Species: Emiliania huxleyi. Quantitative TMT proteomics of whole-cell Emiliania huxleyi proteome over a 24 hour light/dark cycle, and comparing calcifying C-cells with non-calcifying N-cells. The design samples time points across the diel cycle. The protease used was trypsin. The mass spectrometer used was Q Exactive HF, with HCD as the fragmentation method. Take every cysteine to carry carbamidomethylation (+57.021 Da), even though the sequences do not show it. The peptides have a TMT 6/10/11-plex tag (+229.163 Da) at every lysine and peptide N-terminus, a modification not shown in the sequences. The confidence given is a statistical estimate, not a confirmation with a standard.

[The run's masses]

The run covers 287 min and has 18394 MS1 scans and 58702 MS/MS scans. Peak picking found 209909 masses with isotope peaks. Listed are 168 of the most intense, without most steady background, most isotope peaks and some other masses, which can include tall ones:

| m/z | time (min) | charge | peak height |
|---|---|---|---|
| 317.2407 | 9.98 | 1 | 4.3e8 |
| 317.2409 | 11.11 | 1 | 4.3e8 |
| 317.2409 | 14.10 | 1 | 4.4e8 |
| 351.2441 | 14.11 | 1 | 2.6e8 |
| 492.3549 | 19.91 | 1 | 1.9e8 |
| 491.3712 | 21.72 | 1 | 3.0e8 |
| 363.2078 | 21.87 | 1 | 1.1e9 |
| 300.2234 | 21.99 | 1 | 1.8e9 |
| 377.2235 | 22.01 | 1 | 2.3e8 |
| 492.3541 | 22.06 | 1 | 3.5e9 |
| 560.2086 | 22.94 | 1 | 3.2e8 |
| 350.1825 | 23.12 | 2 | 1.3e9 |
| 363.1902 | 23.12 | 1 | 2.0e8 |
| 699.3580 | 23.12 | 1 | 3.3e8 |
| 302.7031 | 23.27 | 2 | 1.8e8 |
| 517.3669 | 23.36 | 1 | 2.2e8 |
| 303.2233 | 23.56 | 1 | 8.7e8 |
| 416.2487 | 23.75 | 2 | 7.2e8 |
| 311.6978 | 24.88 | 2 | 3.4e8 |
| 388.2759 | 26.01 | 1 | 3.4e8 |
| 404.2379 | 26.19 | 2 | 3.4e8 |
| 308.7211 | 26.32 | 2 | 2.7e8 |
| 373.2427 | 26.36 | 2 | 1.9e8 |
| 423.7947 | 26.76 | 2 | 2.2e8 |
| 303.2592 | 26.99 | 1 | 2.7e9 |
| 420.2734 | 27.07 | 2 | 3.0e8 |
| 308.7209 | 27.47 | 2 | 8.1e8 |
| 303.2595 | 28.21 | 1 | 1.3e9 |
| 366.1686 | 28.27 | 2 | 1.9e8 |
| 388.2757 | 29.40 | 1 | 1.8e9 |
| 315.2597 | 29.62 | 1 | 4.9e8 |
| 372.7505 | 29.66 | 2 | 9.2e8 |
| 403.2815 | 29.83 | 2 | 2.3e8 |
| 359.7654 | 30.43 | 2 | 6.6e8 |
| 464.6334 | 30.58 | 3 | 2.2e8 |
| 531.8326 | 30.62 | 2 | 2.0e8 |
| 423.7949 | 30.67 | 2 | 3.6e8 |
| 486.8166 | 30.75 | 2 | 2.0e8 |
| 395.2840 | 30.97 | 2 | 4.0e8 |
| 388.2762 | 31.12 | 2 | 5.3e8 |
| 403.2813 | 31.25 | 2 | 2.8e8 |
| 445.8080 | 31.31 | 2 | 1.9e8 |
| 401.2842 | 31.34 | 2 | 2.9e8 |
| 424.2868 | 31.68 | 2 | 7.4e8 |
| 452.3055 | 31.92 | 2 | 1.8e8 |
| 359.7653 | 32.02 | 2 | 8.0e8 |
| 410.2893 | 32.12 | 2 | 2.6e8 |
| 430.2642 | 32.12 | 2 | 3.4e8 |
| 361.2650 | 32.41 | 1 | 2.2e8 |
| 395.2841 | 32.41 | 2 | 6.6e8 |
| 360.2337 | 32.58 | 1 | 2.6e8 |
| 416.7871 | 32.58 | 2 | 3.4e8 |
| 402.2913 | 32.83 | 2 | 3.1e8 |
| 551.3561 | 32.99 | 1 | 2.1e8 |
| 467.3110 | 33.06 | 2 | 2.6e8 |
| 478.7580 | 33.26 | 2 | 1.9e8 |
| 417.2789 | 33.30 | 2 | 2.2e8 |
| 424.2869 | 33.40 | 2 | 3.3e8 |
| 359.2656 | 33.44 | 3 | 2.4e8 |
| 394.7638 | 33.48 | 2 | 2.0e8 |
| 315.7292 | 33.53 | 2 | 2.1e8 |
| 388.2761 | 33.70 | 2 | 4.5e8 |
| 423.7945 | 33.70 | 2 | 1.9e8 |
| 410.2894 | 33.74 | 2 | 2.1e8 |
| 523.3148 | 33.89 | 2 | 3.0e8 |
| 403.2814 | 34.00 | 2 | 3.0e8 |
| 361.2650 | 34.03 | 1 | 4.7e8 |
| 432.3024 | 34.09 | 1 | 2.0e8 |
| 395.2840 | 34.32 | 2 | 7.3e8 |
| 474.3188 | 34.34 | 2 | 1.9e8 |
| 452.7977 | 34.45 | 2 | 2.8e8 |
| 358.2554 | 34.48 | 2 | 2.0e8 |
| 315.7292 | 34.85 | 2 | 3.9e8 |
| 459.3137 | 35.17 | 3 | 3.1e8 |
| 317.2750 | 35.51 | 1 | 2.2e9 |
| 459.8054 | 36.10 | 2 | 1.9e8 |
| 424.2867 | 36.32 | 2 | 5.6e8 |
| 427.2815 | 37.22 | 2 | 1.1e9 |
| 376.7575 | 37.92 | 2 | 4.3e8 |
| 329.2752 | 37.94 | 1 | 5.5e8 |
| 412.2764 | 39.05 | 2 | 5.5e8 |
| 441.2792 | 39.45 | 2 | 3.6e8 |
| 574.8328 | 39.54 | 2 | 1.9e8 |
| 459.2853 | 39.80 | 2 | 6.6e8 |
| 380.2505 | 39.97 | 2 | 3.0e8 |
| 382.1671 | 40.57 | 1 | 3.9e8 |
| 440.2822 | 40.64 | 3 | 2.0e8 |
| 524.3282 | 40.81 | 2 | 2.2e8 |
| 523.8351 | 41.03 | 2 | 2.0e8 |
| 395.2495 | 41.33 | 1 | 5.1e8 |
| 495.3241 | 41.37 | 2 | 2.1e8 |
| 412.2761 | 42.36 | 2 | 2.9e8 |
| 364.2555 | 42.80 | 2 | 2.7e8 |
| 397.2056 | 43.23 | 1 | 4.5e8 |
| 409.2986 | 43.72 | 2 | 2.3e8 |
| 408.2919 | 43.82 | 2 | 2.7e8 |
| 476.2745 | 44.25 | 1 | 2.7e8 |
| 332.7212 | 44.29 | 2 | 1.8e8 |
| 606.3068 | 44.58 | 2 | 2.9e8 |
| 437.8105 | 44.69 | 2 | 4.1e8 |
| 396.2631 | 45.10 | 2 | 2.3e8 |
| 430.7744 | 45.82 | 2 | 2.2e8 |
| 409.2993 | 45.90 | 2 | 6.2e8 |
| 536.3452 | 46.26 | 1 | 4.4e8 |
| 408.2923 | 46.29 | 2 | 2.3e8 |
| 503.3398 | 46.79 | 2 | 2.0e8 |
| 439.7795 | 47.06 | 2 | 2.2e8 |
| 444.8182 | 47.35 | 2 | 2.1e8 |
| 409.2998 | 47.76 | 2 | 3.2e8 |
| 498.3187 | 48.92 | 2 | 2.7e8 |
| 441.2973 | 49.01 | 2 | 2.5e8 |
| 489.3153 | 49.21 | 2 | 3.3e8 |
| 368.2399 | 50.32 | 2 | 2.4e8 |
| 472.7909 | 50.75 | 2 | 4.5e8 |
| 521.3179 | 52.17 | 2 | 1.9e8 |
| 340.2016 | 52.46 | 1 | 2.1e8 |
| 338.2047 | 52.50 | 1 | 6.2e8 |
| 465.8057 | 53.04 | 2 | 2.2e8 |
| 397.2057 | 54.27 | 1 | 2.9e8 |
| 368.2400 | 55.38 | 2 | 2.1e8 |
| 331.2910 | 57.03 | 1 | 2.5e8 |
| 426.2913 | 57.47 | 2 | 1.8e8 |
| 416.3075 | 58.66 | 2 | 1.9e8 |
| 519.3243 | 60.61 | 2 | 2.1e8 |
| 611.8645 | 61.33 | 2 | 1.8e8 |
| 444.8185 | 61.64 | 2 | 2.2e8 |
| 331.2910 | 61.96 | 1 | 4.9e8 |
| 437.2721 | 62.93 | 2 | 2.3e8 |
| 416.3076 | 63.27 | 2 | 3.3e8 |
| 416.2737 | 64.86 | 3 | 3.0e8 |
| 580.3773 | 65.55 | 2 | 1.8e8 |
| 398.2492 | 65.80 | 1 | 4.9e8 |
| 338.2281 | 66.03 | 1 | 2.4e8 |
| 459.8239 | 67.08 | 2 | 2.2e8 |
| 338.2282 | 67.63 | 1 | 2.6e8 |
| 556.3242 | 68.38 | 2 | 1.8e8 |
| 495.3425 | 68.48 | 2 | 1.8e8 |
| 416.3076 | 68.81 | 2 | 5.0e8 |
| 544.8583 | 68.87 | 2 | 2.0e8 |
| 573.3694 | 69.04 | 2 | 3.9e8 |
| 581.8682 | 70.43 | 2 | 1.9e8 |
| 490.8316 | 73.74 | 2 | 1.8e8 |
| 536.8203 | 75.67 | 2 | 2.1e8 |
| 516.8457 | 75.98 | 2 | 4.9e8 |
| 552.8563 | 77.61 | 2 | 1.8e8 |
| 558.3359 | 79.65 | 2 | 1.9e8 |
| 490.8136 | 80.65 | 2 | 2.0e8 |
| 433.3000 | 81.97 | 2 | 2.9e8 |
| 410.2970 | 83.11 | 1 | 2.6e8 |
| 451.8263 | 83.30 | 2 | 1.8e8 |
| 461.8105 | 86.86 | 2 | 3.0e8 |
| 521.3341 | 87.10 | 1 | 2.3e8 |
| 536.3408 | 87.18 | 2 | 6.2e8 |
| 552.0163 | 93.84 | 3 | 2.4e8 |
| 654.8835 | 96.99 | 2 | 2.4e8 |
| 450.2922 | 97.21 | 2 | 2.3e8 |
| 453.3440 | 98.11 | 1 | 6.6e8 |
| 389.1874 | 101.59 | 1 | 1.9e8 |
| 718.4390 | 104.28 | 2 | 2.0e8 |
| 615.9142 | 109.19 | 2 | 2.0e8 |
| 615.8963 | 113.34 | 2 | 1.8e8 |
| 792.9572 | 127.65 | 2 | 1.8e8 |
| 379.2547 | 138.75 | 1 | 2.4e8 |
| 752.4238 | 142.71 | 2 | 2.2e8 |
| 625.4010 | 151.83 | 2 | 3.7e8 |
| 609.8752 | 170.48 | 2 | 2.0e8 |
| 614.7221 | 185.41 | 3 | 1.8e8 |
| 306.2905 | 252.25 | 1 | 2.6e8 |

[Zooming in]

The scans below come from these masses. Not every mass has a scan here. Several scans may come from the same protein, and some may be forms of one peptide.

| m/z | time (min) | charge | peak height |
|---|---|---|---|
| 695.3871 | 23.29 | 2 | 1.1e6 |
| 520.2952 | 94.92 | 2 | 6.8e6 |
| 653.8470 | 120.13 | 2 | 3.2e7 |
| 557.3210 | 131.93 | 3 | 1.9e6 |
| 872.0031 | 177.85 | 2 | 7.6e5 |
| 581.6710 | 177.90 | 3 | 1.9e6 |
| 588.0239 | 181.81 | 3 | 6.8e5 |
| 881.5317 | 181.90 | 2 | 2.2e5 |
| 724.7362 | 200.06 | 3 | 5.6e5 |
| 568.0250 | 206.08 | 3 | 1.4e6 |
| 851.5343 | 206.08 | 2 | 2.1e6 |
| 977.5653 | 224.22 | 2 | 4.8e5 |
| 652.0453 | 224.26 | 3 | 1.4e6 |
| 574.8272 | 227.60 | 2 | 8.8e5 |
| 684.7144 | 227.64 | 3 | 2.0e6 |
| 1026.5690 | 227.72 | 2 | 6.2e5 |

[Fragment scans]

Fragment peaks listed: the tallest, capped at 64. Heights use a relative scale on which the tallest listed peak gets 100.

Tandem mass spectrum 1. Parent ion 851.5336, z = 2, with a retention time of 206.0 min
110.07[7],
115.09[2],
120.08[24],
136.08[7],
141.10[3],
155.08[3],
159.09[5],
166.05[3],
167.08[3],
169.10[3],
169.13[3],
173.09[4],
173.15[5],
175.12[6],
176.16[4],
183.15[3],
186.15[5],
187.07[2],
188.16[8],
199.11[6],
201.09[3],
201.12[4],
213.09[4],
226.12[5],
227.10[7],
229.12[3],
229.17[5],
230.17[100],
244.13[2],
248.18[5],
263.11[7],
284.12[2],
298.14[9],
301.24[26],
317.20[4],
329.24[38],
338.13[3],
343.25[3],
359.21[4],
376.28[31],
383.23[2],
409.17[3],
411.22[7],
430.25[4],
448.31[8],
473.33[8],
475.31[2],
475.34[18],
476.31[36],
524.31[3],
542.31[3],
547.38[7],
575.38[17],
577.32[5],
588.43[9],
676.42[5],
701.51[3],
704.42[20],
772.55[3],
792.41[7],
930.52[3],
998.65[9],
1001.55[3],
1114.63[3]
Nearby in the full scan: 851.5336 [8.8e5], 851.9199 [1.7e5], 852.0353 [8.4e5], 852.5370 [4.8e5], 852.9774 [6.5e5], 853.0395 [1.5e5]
Peptide matches: {"VFVEPEALIVK": "99%"}
From: tryptophan--tRNA ligase (EHUX00137_LOCUS33807, A0A7S3T9P2)
Assigned peaks:
- 120.08: immonium F
- 173.09: int EA-CO
- 199.11: int EP-CO
- 201.09: int EA
- 201.12: int VE-CO
- 227.10: int EP
- 229.12: int VE
- 230.17: tag ion
- 298.14: int PEA
- 301.24: a1
- 329.24: b1
- 376.28: y1
- 411.22: int PEAL
- 448.31: a2
- 475.34: y2
- 476.31: b2
- 524.31: int PEALI
- 547.38: a3
- 575.38: b3
- 588.43: y3
- 676.42: a4
- 701.51: y4
- 704.42: b4
- 772.55: y5
- 930.52: b6
- 998.65: y7
- 1001.55: b7
- 1114.63: b8

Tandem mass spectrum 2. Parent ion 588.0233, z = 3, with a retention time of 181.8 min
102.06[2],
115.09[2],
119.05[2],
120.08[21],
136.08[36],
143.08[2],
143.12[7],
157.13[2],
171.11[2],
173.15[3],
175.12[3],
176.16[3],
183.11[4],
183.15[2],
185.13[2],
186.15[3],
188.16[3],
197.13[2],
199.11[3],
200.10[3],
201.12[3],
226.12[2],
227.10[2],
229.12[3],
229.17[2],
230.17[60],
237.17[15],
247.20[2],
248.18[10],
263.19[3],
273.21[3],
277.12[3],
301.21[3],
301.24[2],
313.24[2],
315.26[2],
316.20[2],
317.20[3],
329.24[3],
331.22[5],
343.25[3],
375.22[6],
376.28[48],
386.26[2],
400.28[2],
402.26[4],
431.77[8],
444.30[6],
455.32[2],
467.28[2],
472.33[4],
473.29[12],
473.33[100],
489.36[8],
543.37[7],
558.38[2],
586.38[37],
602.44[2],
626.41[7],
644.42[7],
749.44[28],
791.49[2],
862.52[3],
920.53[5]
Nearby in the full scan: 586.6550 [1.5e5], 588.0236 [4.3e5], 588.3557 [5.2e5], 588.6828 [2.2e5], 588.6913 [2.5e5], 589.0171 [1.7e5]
Peptide matches: {"TAALYLAAGIDPK": "99%"}
From: tryptophan--tRNA ligase (EHUX00137_LOCUS33807, A0A7S3T9P2)
Assigned peaks:
- 115.09: int AA-CO
- 136.08: immonium Y
- 143.08: int AA
- 143.12: int GI-CO
- 157.13: int AL-CO
- 171.11: int GI
- 185.13: int AL
- 200.10: int AAG
- 201.12: int ID-CO
- 229.12: int ID
- 230.17: tag ion
- 237.17: y2²⁺
- 331.22: b1
- 376.28: y1
- 402.26: b2
- 455.32: y2-H2O
- 473.29: b3
- 473.33: y2
- 558.38: a4
- 586.38: b4
- 749.44: b5
- 862.52: b6

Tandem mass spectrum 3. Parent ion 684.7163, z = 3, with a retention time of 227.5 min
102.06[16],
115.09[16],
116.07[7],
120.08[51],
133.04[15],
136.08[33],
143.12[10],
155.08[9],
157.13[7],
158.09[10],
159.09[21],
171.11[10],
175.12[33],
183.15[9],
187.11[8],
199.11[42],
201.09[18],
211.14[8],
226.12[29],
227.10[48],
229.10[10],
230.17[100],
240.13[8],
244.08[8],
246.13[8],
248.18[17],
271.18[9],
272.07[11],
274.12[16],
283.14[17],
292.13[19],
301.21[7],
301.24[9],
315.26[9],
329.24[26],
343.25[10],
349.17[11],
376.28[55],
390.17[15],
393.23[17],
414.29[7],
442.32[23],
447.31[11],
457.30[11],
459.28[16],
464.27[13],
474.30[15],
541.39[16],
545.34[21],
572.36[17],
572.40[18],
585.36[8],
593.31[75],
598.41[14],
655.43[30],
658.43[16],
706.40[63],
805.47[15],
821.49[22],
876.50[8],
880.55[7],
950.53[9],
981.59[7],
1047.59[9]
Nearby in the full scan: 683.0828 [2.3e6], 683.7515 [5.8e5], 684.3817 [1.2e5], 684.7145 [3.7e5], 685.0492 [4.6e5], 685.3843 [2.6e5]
Peptide matches: {"YAELVAEPEYLASVLR": "99%"}
From: tryptophan--tRNA ligase (EHUX00137_LOCUS33807, A0A7S3T9P2)
Assigned peaks:
- 102.06: immonium E
- 136.08: immonium Y
- 158.09: y1-NH3
- 175.12: y1
- 230.17: tag ion
- 271.18: y2-NH3
- 390.17: int PEY
- 393.23: b1
- 464.27: b2
- 474.30: y4
- 545.34: y5
- 593.31: b3
- 658.43: y6
- 706.40: b4
- 805.47: b5
- 821.49: y7
- 876.50: b6
- 950.53: y8
- 1047.59: y9

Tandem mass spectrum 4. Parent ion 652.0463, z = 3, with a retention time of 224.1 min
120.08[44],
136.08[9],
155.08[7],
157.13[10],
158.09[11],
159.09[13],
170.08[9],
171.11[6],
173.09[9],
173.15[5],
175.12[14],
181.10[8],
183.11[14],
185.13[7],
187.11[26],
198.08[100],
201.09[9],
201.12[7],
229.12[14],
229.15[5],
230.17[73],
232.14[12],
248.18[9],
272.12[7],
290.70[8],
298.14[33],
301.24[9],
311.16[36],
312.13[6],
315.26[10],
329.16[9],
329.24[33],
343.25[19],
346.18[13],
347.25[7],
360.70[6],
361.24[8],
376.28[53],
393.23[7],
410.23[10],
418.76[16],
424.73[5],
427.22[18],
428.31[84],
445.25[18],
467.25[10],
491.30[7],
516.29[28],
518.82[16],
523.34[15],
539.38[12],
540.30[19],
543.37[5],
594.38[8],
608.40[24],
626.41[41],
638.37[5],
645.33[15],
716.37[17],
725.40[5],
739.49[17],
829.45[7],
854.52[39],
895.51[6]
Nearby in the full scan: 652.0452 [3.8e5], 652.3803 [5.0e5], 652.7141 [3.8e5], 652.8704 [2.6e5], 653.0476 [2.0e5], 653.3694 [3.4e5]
Peptide matches: {"VVPTIDVTALAEAVNGR": "99%"}
From: Uncharacterized protein (EMIHUDRAFT_371332, R1DCN1)
Assigned peaks:
- 158.09: y1-NH3
- 175.12: y1
- 230.17: tag ion
- 232.14: y2
- 272.12: int AEA
- 301.24: a1
- 329.16: y3-NH3
- 329.24: b1
- 346.18: y3
- 427.22: int PTID
- 428.31: b2
- 445.25: y4
- 516.29: y5
- 608.40: b4-H2O
- 626.41: b4
- 645.33: y6
- 716.37: y7
- 739.49: b5
- 829.45: y8
- 854.52: b6

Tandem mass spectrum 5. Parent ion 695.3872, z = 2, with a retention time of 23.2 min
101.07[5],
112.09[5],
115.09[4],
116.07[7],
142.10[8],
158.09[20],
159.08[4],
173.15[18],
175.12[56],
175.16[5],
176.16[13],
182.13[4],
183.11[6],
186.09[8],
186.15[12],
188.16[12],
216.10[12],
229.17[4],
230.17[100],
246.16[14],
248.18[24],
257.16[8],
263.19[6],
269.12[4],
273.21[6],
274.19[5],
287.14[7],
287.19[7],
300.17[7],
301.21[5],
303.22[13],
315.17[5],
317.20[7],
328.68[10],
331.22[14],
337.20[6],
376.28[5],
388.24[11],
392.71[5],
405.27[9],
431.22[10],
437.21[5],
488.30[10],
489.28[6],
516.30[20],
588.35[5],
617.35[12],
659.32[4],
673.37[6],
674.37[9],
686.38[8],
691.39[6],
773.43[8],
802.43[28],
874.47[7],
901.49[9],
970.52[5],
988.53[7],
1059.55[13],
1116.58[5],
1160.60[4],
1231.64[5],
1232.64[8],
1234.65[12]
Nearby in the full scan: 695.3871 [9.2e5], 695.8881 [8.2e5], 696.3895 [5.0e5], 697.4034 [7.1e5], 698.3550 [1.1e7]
Peptide matches: {"TGQTGQVSQVR": "99%"}
From: 40S ribosomal protein S28 (EMIHUDRAFT_65422, R1EHT6)
Assigned peaks:
- 101.07: immonium Q
- 112.09: immonium R-NH3
- 158.09: y1-NH3
- 159.08: int TG
- 175.12: y1
- 186.09: int GQ
- 216.10: int SQ
- 230.17: tag ion
- 257.16: y2-NH3
- 269.12: int GQT-H2O
- 274.19: y2
- 287.14: int GQT
- 303.22: a1
- 315.17: int QVS
- 331.22: b1
- 388.24: b2
- 488.30: a3
- 489.28: y4
- 516.30: b3
- 588.35: y5
- 617.35: b4
- 674.37: b5
- 686.38: p-H2O²⁺
- 773.43: y7
- 802.43: b6
- 874.47: y8
- 901.49: b7
- 970.52: b8-H2O
- 988.53: b8
- 1059.55: y10
- 1116.58: b9

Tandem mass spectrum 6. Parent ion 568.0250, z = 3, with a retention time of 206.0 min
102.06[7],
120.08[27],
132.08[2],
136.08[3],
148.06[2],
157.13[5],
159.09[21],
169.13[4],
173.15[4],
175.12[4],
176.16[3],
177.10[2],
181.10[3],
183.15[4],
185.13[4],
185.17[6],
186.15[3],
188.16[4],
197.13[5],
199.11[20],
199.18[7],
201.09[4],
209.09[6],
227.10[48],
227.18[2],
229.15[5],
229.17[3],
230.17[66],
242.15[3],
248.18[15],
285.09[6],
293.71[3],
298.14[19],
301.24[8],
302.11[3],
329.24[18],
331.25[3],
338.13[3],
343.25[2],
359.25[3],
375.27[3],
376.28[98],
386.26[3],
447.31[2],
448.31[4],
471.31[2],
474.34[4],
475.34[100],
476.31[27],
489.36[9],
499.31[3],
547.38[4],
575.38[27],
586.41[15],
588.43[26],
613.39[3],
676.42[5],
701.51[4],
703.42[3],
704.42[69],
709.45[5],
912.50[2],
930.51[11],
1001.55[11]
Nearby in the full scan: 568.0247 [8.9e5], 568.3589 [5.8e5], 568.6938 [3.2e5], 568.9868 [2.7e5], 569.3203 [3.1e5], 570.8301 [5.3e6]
Same neutral mass as scan 1, in a different charge state and at about the same time. The peaks in common include scan 1's b3, b4, b6, b7, y1, y2, y3 and y4.
Peptide matches: {"VFVEPEALIVK": "99%"}
From: tryptophan--tRNA ligase (EHUX00137_LOCUS33807, A0A7S3T9P2)
Assigned peaks:
- 102.06: immonium E
- 120.08: immonium F
- 157.13: int AL-CO
- 185.13: int AL
- 199.11: int EP-CO
- 199.18: int LI-CO
- 201.09: int EA
- 209.09: int EP-H2O
- 227.10: int EP
- 227.18: int LI
- 230.17: tag ion
- 298.14: int PEA
- 301.24: a1
- 329.24: b1
- 359.25: y1-NH3
- 376.28: y1
- 448.31: a2
- 475.34: y2
- 476.31: b2
- 547.38: a3
- 575.38: b3
- 588.43: y3
- 676.42: a4
- 701.51: y4
- 704.42: b4
- 912.50: b6-H2O
- 930.51: b6
- 1001.55: b7

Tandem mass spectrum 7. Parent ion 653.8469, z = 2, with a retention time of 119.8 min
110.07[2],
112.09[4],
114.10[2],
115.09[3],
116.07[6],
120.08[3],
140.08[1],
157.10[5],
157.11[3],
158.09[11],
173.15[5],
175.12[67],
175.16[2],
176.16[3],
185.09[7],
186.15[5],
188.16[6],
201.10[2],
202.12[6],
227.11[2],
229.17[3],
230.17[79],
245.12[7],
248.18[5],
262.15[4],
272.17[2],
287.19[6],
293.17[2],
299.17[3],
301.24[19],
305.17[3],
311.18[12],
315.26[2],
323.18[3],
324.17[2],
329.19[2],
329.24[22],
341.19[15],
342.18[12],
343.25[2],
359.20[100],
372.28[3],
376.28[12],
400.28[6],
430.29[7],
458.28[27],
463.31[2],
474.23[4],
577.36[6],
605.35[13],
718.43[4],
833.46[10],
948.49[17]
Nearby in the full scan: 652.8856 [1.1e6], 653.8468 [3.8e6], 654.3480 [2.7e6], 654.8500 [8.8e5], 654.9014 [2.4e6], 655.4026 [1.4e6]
Peptide matches: {"VEFLDDPSR": "99%"}
From: 40S ribosomal protein S28 (EMIHUDRAFT_65422, R1EHT6)
Assigned peaks:
- 112.09: immonium R-NH3
- 120.08: immonium F
- 157.10: int PS-CO
- 157.11: y1-H2O
- 158.09: y1-NH3
- 175.12: y1
- 185.09: int PS
- 230.17: tag ion
- 245.12: y2-NH3
- 262.15: y2
- 301.24: a1
- 329.24: b1
- 341.19: y3-H2O
- 342.18: y3-NH3
- 359.20: y3
- 430.29: a2
- 458.28: b2
- 474.23: y4
- 577.36: a3
- 605.35: b3
- 718.43: b4
- 833.46: b5
- 948.49: b6

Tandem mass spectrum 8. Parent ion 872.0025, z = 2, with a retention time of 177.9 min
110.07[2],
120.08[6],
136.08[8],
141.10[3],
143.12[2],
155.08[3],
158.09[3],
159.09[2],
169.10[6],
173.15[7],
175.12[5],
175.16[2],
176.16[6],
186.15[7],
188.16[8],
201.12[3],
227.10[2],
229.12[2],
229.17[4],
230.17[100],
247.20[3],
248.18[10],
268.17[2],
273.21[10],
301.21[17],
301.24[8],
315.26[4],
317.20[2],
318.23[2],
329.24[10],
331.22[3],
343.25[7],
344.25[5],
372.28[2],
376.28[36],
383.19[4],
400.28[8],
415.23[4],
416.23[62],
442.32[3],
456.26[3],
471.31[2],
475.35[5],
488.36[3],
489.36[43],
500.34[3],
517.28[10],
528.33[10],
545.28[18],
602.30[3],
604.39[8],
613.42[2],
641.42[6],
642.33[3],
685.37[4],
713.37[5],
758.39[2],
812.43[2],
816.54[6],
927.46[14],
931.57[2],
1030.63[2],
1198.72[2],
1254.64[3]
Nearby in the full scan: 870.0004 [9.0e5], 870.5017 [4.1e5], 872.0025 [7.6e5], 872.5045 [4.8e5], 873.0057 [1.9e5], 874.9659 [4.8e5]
Peptide matches: {"ADEPAVDLVDLK": "99%"}
From: Uncharacterized protein (EMIHUDRAFT_371332, R1DCN1)
Assigned peaks:
- 141.10: int PA-CO
- 169.10: int PA
- 201.12: int DL-CO
- 227.10: int EP
- 229.12: int DL
- 230.17: tag ion
- 268.17: int PAV
- 273.21: a1
- 301.21: b1
- 376.28: y1
- 383.19: int PAVD
- 416.23: b2
- 489.36: y2
- 517.28: a3
- 545.28: b3
- 604.39: y3
- 642.33: b4
- 685.37: a5
- 713.37: b5
- 812.43: b6
- 816.54: y5
- 927.46: b7
- 931.57: y6
- 1030.63: y7
- 1198.72: y9
- 1254.64: b10

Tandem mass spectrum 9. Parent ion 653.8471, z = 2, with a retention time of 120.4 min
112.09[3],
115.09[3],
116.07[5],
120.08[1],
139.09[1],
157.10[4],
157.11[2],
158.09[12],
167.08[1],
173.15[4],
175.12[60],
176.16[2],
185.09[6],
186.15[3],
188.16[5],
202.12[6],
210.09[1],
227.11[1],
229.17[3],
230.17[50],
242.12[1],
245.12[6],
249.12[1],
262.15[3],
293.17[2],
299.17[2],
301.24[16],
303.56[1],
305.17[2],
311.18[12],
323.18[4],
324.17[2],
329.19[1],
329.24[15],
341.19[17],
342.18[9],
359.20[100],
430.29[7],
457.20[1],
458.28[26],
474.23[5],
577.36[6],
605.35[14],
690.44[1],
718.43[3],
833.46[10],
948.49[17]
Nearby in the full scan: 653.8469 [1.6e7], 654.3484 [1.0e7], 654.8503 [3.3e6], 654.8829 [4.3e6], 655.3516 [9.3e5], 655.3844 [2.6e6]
Same precursor as scan 7. The peaks in common include scan 7's b3, b4, b5, b6, y1, y2, y3 and y4.
Peptide matches: {"VEFLDDPSR": "99%"}
From: 40S ribosomal protein S28 (EMIHUDRAFT_65422, R1EHT6)
Assigned peaks:
- 112.09: immonium R-NH3
- 120.08: immonium F
- 157.10: int PS-CO
- 157.11: y1-H2O
- 158.09: y1-NH3
- 167.08: int PS-H2O
- 175.12: y1
- 185.09: int PS
- 230.17: tag ion
- 245.12: y2-NH3
- 262.15: y2
- 301.24: a1
- 329.24: b1
- 341.19: y3-H2O
- 342.18: y3-NH3
- 359.20: y3
- 430.29: a2
- 457.20: y4-NH3
- 458.28: b2
- 474.23: y4
- 577.36: a3
- 605.35: b3
- 690.44: a4
- 718.43: b4
- 833.46: b5
- 948.49: b6

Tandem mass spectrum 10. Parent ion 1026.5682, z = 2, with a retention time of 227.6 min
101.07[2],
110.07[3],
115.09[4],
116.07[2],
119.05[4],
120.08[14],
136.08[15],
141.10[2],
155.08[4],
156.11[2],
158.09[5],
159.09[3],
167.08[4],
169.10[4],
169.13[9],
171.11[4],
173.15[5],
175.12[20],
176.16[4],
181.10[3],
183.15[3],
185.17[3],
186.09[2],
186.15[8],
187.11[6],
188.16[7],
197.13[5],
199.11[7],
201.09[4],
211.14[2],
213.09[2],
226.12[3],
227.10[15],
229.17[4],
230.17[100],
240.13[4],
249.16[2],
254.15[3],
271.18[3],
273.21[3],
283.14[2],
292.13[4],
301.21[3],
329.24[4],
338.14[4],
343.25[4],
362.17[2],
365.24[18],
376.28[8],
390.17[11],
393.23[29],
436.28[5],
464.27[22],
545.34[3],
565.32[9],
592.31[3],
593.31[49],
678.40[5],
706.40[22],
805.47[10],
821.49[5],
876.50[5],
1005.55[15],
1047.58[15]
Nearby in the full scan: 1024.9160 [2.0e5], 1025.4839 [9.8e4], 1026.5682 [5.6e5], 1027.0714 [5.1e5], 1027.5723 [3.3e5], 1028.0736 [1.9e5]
Same neutral mass as scan 3, at another charge and at about the same time. Recurring here: scan 3's b3, b4, b5, b6, y1, y5, y7 and y9.
Peptide matches: {"YAELVAEPEYLASVLR": "99%"}
From: tryptophan--tRNA ligase (EHUX00137_LOCUS33807, A0A7S3T9P2)
Assigned peaks:
- 136.08: immonium Y
- 158.09: y1-NH3
- 169.10: int SV-H2O
- 171.11: int VA
- 175.12: y1
- 187.11: int SV
- 199.11: int EP-CO
- 201.09: int AE
- 227.10: int EP
- 230.17: tag ion
- 271.18: y2-NH3
- 365.24: a1
- 390.17: int PEY
- 393.23: b1
- 436.28: a2
- 464.27: b2
- 545.34: y5
- 565.32: a3
- 593.31: b3
- 678.40: a4
- 706.40: b4
- 805.47: b5
- 821.49: y7
- 876.50: b6
- 1005.55: b7
- 1047.58: y9

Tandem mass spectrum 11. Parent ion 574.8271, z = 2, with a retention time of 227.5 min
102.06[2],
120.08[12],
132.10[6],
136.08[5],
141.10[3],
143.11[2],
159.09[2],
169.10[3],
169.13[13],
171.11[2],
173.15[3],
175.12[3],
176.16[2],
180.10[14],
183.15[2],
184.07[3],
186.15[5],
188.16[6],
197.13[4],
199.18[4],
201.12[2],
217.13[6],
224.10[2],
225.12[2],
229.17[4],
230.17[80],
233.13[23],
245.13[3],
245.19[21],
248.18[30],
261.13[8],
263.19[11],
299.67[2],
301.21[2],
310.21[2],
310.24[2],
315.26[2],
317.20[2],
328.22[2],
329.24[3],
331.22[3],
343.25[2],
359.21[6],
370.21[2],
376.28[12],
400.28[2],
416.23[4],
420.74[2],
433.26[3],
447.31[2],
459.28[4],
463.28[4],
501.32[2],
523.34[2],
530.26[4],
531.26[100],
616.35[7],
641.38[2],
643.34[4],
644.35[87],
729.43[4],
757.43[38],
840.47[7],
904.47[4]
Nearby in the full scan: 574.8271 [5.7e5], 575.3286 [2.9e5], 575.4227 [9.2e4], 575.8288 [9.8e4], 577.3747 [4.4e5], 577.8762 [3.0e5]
Peptide matches: {"EGDILM[+15.9949]LL": "99%"}
From: 40S ribosomal protein S28 (EMIHUDRAFT_65422, R1EHT6)
Assigned peaks:
- 102.06: immonium E
- 132.10: y1
- 230.17: tag ion
- 233.13: int LM[+15.9949]-CO
- 245.19: y2
- 261.13: int LM[+15.9949]
- 328.22: y3-CH4SO
- 331.22: a1
- 359.21: b1
- 416.23: b2
- 531.26: b3
- 616.35: a4
- 644.35: b4
- 729.43: a5
- 757.43: b5
- 840.47: b6-CH4SO
- 904.47: b6

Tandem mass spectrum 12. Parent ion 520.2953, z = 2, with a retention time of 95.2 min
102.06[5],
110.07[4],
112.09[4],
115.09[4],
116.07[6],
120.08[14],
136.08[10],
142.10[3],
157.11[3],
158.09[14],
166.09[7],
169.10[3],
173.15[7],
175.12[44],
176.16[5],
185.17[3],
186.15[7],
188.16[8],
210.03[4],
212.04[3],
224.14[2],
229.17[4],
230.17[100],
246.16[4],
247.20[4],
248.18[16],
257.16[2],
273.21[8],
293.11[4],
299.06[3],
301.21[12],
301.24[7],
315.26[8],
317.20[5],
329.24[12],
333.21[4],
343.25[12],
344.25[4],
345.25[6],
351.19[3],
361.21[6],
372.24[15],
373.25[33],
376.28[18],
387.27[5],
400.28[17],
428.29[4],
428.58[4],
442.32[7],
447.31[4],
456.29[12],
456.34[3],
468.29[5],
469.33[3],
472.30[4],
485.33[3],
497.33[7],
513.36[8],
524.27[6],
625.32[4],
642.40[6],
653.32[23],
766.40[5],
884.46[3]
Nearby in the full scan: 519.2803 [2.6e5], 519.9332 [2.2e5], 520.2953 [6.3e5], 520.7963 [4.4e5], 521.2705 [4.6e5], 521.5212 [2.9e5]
Peptide matches: not identified

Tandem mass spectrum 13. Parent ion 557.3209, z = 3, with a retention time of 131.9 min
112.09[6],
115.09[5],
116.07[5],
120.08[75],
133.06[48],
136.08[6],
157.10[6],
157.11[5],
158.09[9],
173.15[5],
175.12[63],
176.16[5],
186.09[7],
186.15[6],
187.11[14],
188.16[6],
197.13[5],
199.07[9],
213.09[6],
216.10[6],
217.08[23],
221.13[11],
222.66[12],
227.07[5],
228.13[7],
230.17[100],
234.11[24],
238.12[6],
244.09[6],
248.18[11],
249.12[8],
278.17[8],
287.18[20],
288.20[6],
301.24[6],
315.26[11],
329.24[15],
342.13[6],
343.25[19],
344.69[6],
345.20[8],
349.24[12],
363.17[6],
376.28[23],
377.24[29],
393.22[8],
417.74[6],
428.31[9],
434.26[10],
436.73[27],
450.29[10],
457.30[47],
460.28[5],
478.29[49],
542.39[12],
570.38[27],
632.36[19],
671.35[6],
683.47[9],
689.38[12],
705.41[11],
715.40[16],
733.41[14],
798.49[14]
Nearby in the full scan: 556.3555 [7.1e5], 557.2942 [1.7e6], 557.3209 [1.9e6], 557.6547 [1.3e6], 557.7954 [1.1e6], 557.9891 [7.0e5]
Peptide matches: {"INLLDSPDEIRR": "99%"}
From: tryptophan--tRNA ligase (EHUX00137_LOCUS33807, A0A7S3T9P2)
Assigned peaks:
- 112.09: immonium R-NH3
- 157.11: y1-H2O
- 158.09: y1-NH3
- 175.12: y1
- 222.66: y3²⁺
- 230.17: tag ion
- 278.17: y4-H2O²⁺
- 287.18: y4²⁺
- 315.26: a1
- 342.13: int PDE
- 343.25: b1
- 344.69: y5²⁺
- 393.22: y6²⁺
- 436.73: y7²⁺
- 457.30: b2
- 542.39: a3
- 570.38: b3
- 671.35: y5-NH3
- 683.47: b4
- 798.49: b5

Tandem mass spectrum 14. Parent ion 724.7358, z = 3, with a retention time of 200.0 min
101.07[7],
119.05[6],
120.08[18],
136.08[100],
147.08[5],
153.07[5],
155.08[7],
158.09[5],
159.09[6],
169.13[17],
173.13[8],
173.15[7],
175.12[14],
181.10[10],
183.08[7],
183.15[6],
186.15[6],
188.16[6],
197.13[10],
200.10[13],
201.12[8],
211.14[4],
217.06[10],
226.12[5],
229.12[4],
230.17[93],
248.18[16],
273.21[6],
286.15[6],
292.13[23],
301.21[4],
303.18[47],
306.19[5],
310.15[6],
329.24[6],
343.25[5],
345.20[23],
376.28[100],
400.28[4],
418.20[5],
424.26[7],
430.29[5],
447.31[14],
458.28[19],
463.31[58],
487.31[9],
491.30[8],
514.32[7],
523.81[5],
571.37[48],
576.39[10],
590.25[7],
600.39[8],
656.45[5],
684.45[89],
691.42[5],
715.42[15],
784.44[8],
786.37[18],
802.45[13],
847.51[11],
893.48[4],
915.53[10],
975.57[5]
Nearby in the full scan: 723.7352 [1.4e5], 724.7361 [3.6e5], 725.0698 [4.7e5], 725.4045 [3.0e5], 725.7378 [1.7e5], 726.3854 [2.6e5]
Peptide matches: {"DILLYQAQLVPVGDDQR": "99%"}
From: tryptophan--tRNA ligase (EHUX00137_LOCUS33807, A0A7S3T9P2)
Assigned peaks:
- 101.07: immonium Q
- 136.08: immonium Y
- 158.09: y1-NH3
- 175.12: y1
- 230.17: tag ion
- 286.15: y2-NH3
- 303.18: y2
- 345.20: b1
- 418.20: y3
- 430.29: a2
- 458.28: b2
- 571.37: b3
- 590.25: y5
- 656.45: a4
- 684.45: b4
- 786.37: y7
- 847.51: b5
- 975.57: b6

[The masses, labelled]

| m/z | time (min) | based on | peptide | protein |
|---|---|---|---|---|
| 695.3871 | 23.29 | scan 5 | TGQTGQVSQVR | 40S ribosomal protein S28 (R1EHT6) |
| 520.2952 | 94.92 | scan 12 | unknown | - |
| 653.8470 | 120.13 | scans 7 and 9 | VEFLDDPSR | 40S ribosomal protein S28 (R1EHT6) |
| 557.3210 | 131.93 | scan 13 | INLLDSPDEIRR | tryptophan--tRNA ligase (A0A7S3T9P2) |
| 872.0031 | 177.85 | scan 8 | ADEPAVDLVDLK | Uncharacterized protein (R1DCN1) |
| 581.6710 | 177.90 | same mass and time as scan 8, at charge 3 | ADEPAVDLVDLK | Uncharacterized protein (R1DCN1) |
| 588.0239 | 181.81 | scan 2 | TAALYLAAGIDPK | tryptophan--tRNA ligase (A0A7S3T9P2) |
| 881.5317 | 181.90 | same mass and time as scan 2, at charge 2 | TAALYLAAGIDPK | tryptophan--tRNA ligase (A0A7S3T9P2) |
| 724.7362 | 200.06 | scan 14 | DILLYQAQLVPVGDDQR | tryptophan--tRNA ligase (A0A7S3T9P2) |
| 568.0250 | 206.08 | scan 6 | VFVEPEALIVK | tryptophan--tRNA ligase (A0A7S3T9P2) |
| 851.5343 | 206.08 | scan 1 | VFVEPEALIVK | tryptophan--tRNA ligase (A0A7S3T9P2) |
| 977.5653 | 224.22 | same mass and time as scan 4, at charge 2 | VVPTIDVTALAEAVNGR | Uncharacterized protein (R1DCN1) |
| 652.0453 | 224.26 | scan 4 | VVPTIDVTALAEAVNGR | Uncharacterized protein (R1DCN1) |
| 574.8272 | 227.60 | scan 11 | EGDILM[+15.9949]LL | 40S ribosomal protein S28 (R1EHT6) |
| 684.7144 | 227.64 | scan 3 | YAELVAEPEYLASVLR | tryptophan--tRNA ligase (A0A7S3T9P2) |
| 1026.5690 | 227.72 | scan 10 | YAELVAEPEYLASVLR | tryptophan--tRNA ligase (A0A7S3T9P2) |

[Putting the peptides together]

- Scans 1, 2, 3, 6, 10, 13 and 14: 5 peptides of tryptophan--tRNA ligase (EHUX00137_LOCUS33807, A0A7S3T9P2). These scans cover residues 155-167, 229-245, 270-280, 306-317 and 389-404 of its 436 residues.
- Scans 4 and 8: 2 peptides of Uncharacterized protein (EMIHUDRAFT_371332, R1DCN1). These scans cover residues 58-69 and 114-130 of its 162 residues.
- Scans 5, 7, 9 and 11: 3 peptides of 40S ribosomal protein S28 (EMIHUDRAFT_65422, R1EHT6). These scans cover residues 82-101 and 113-120 of its 130 residues.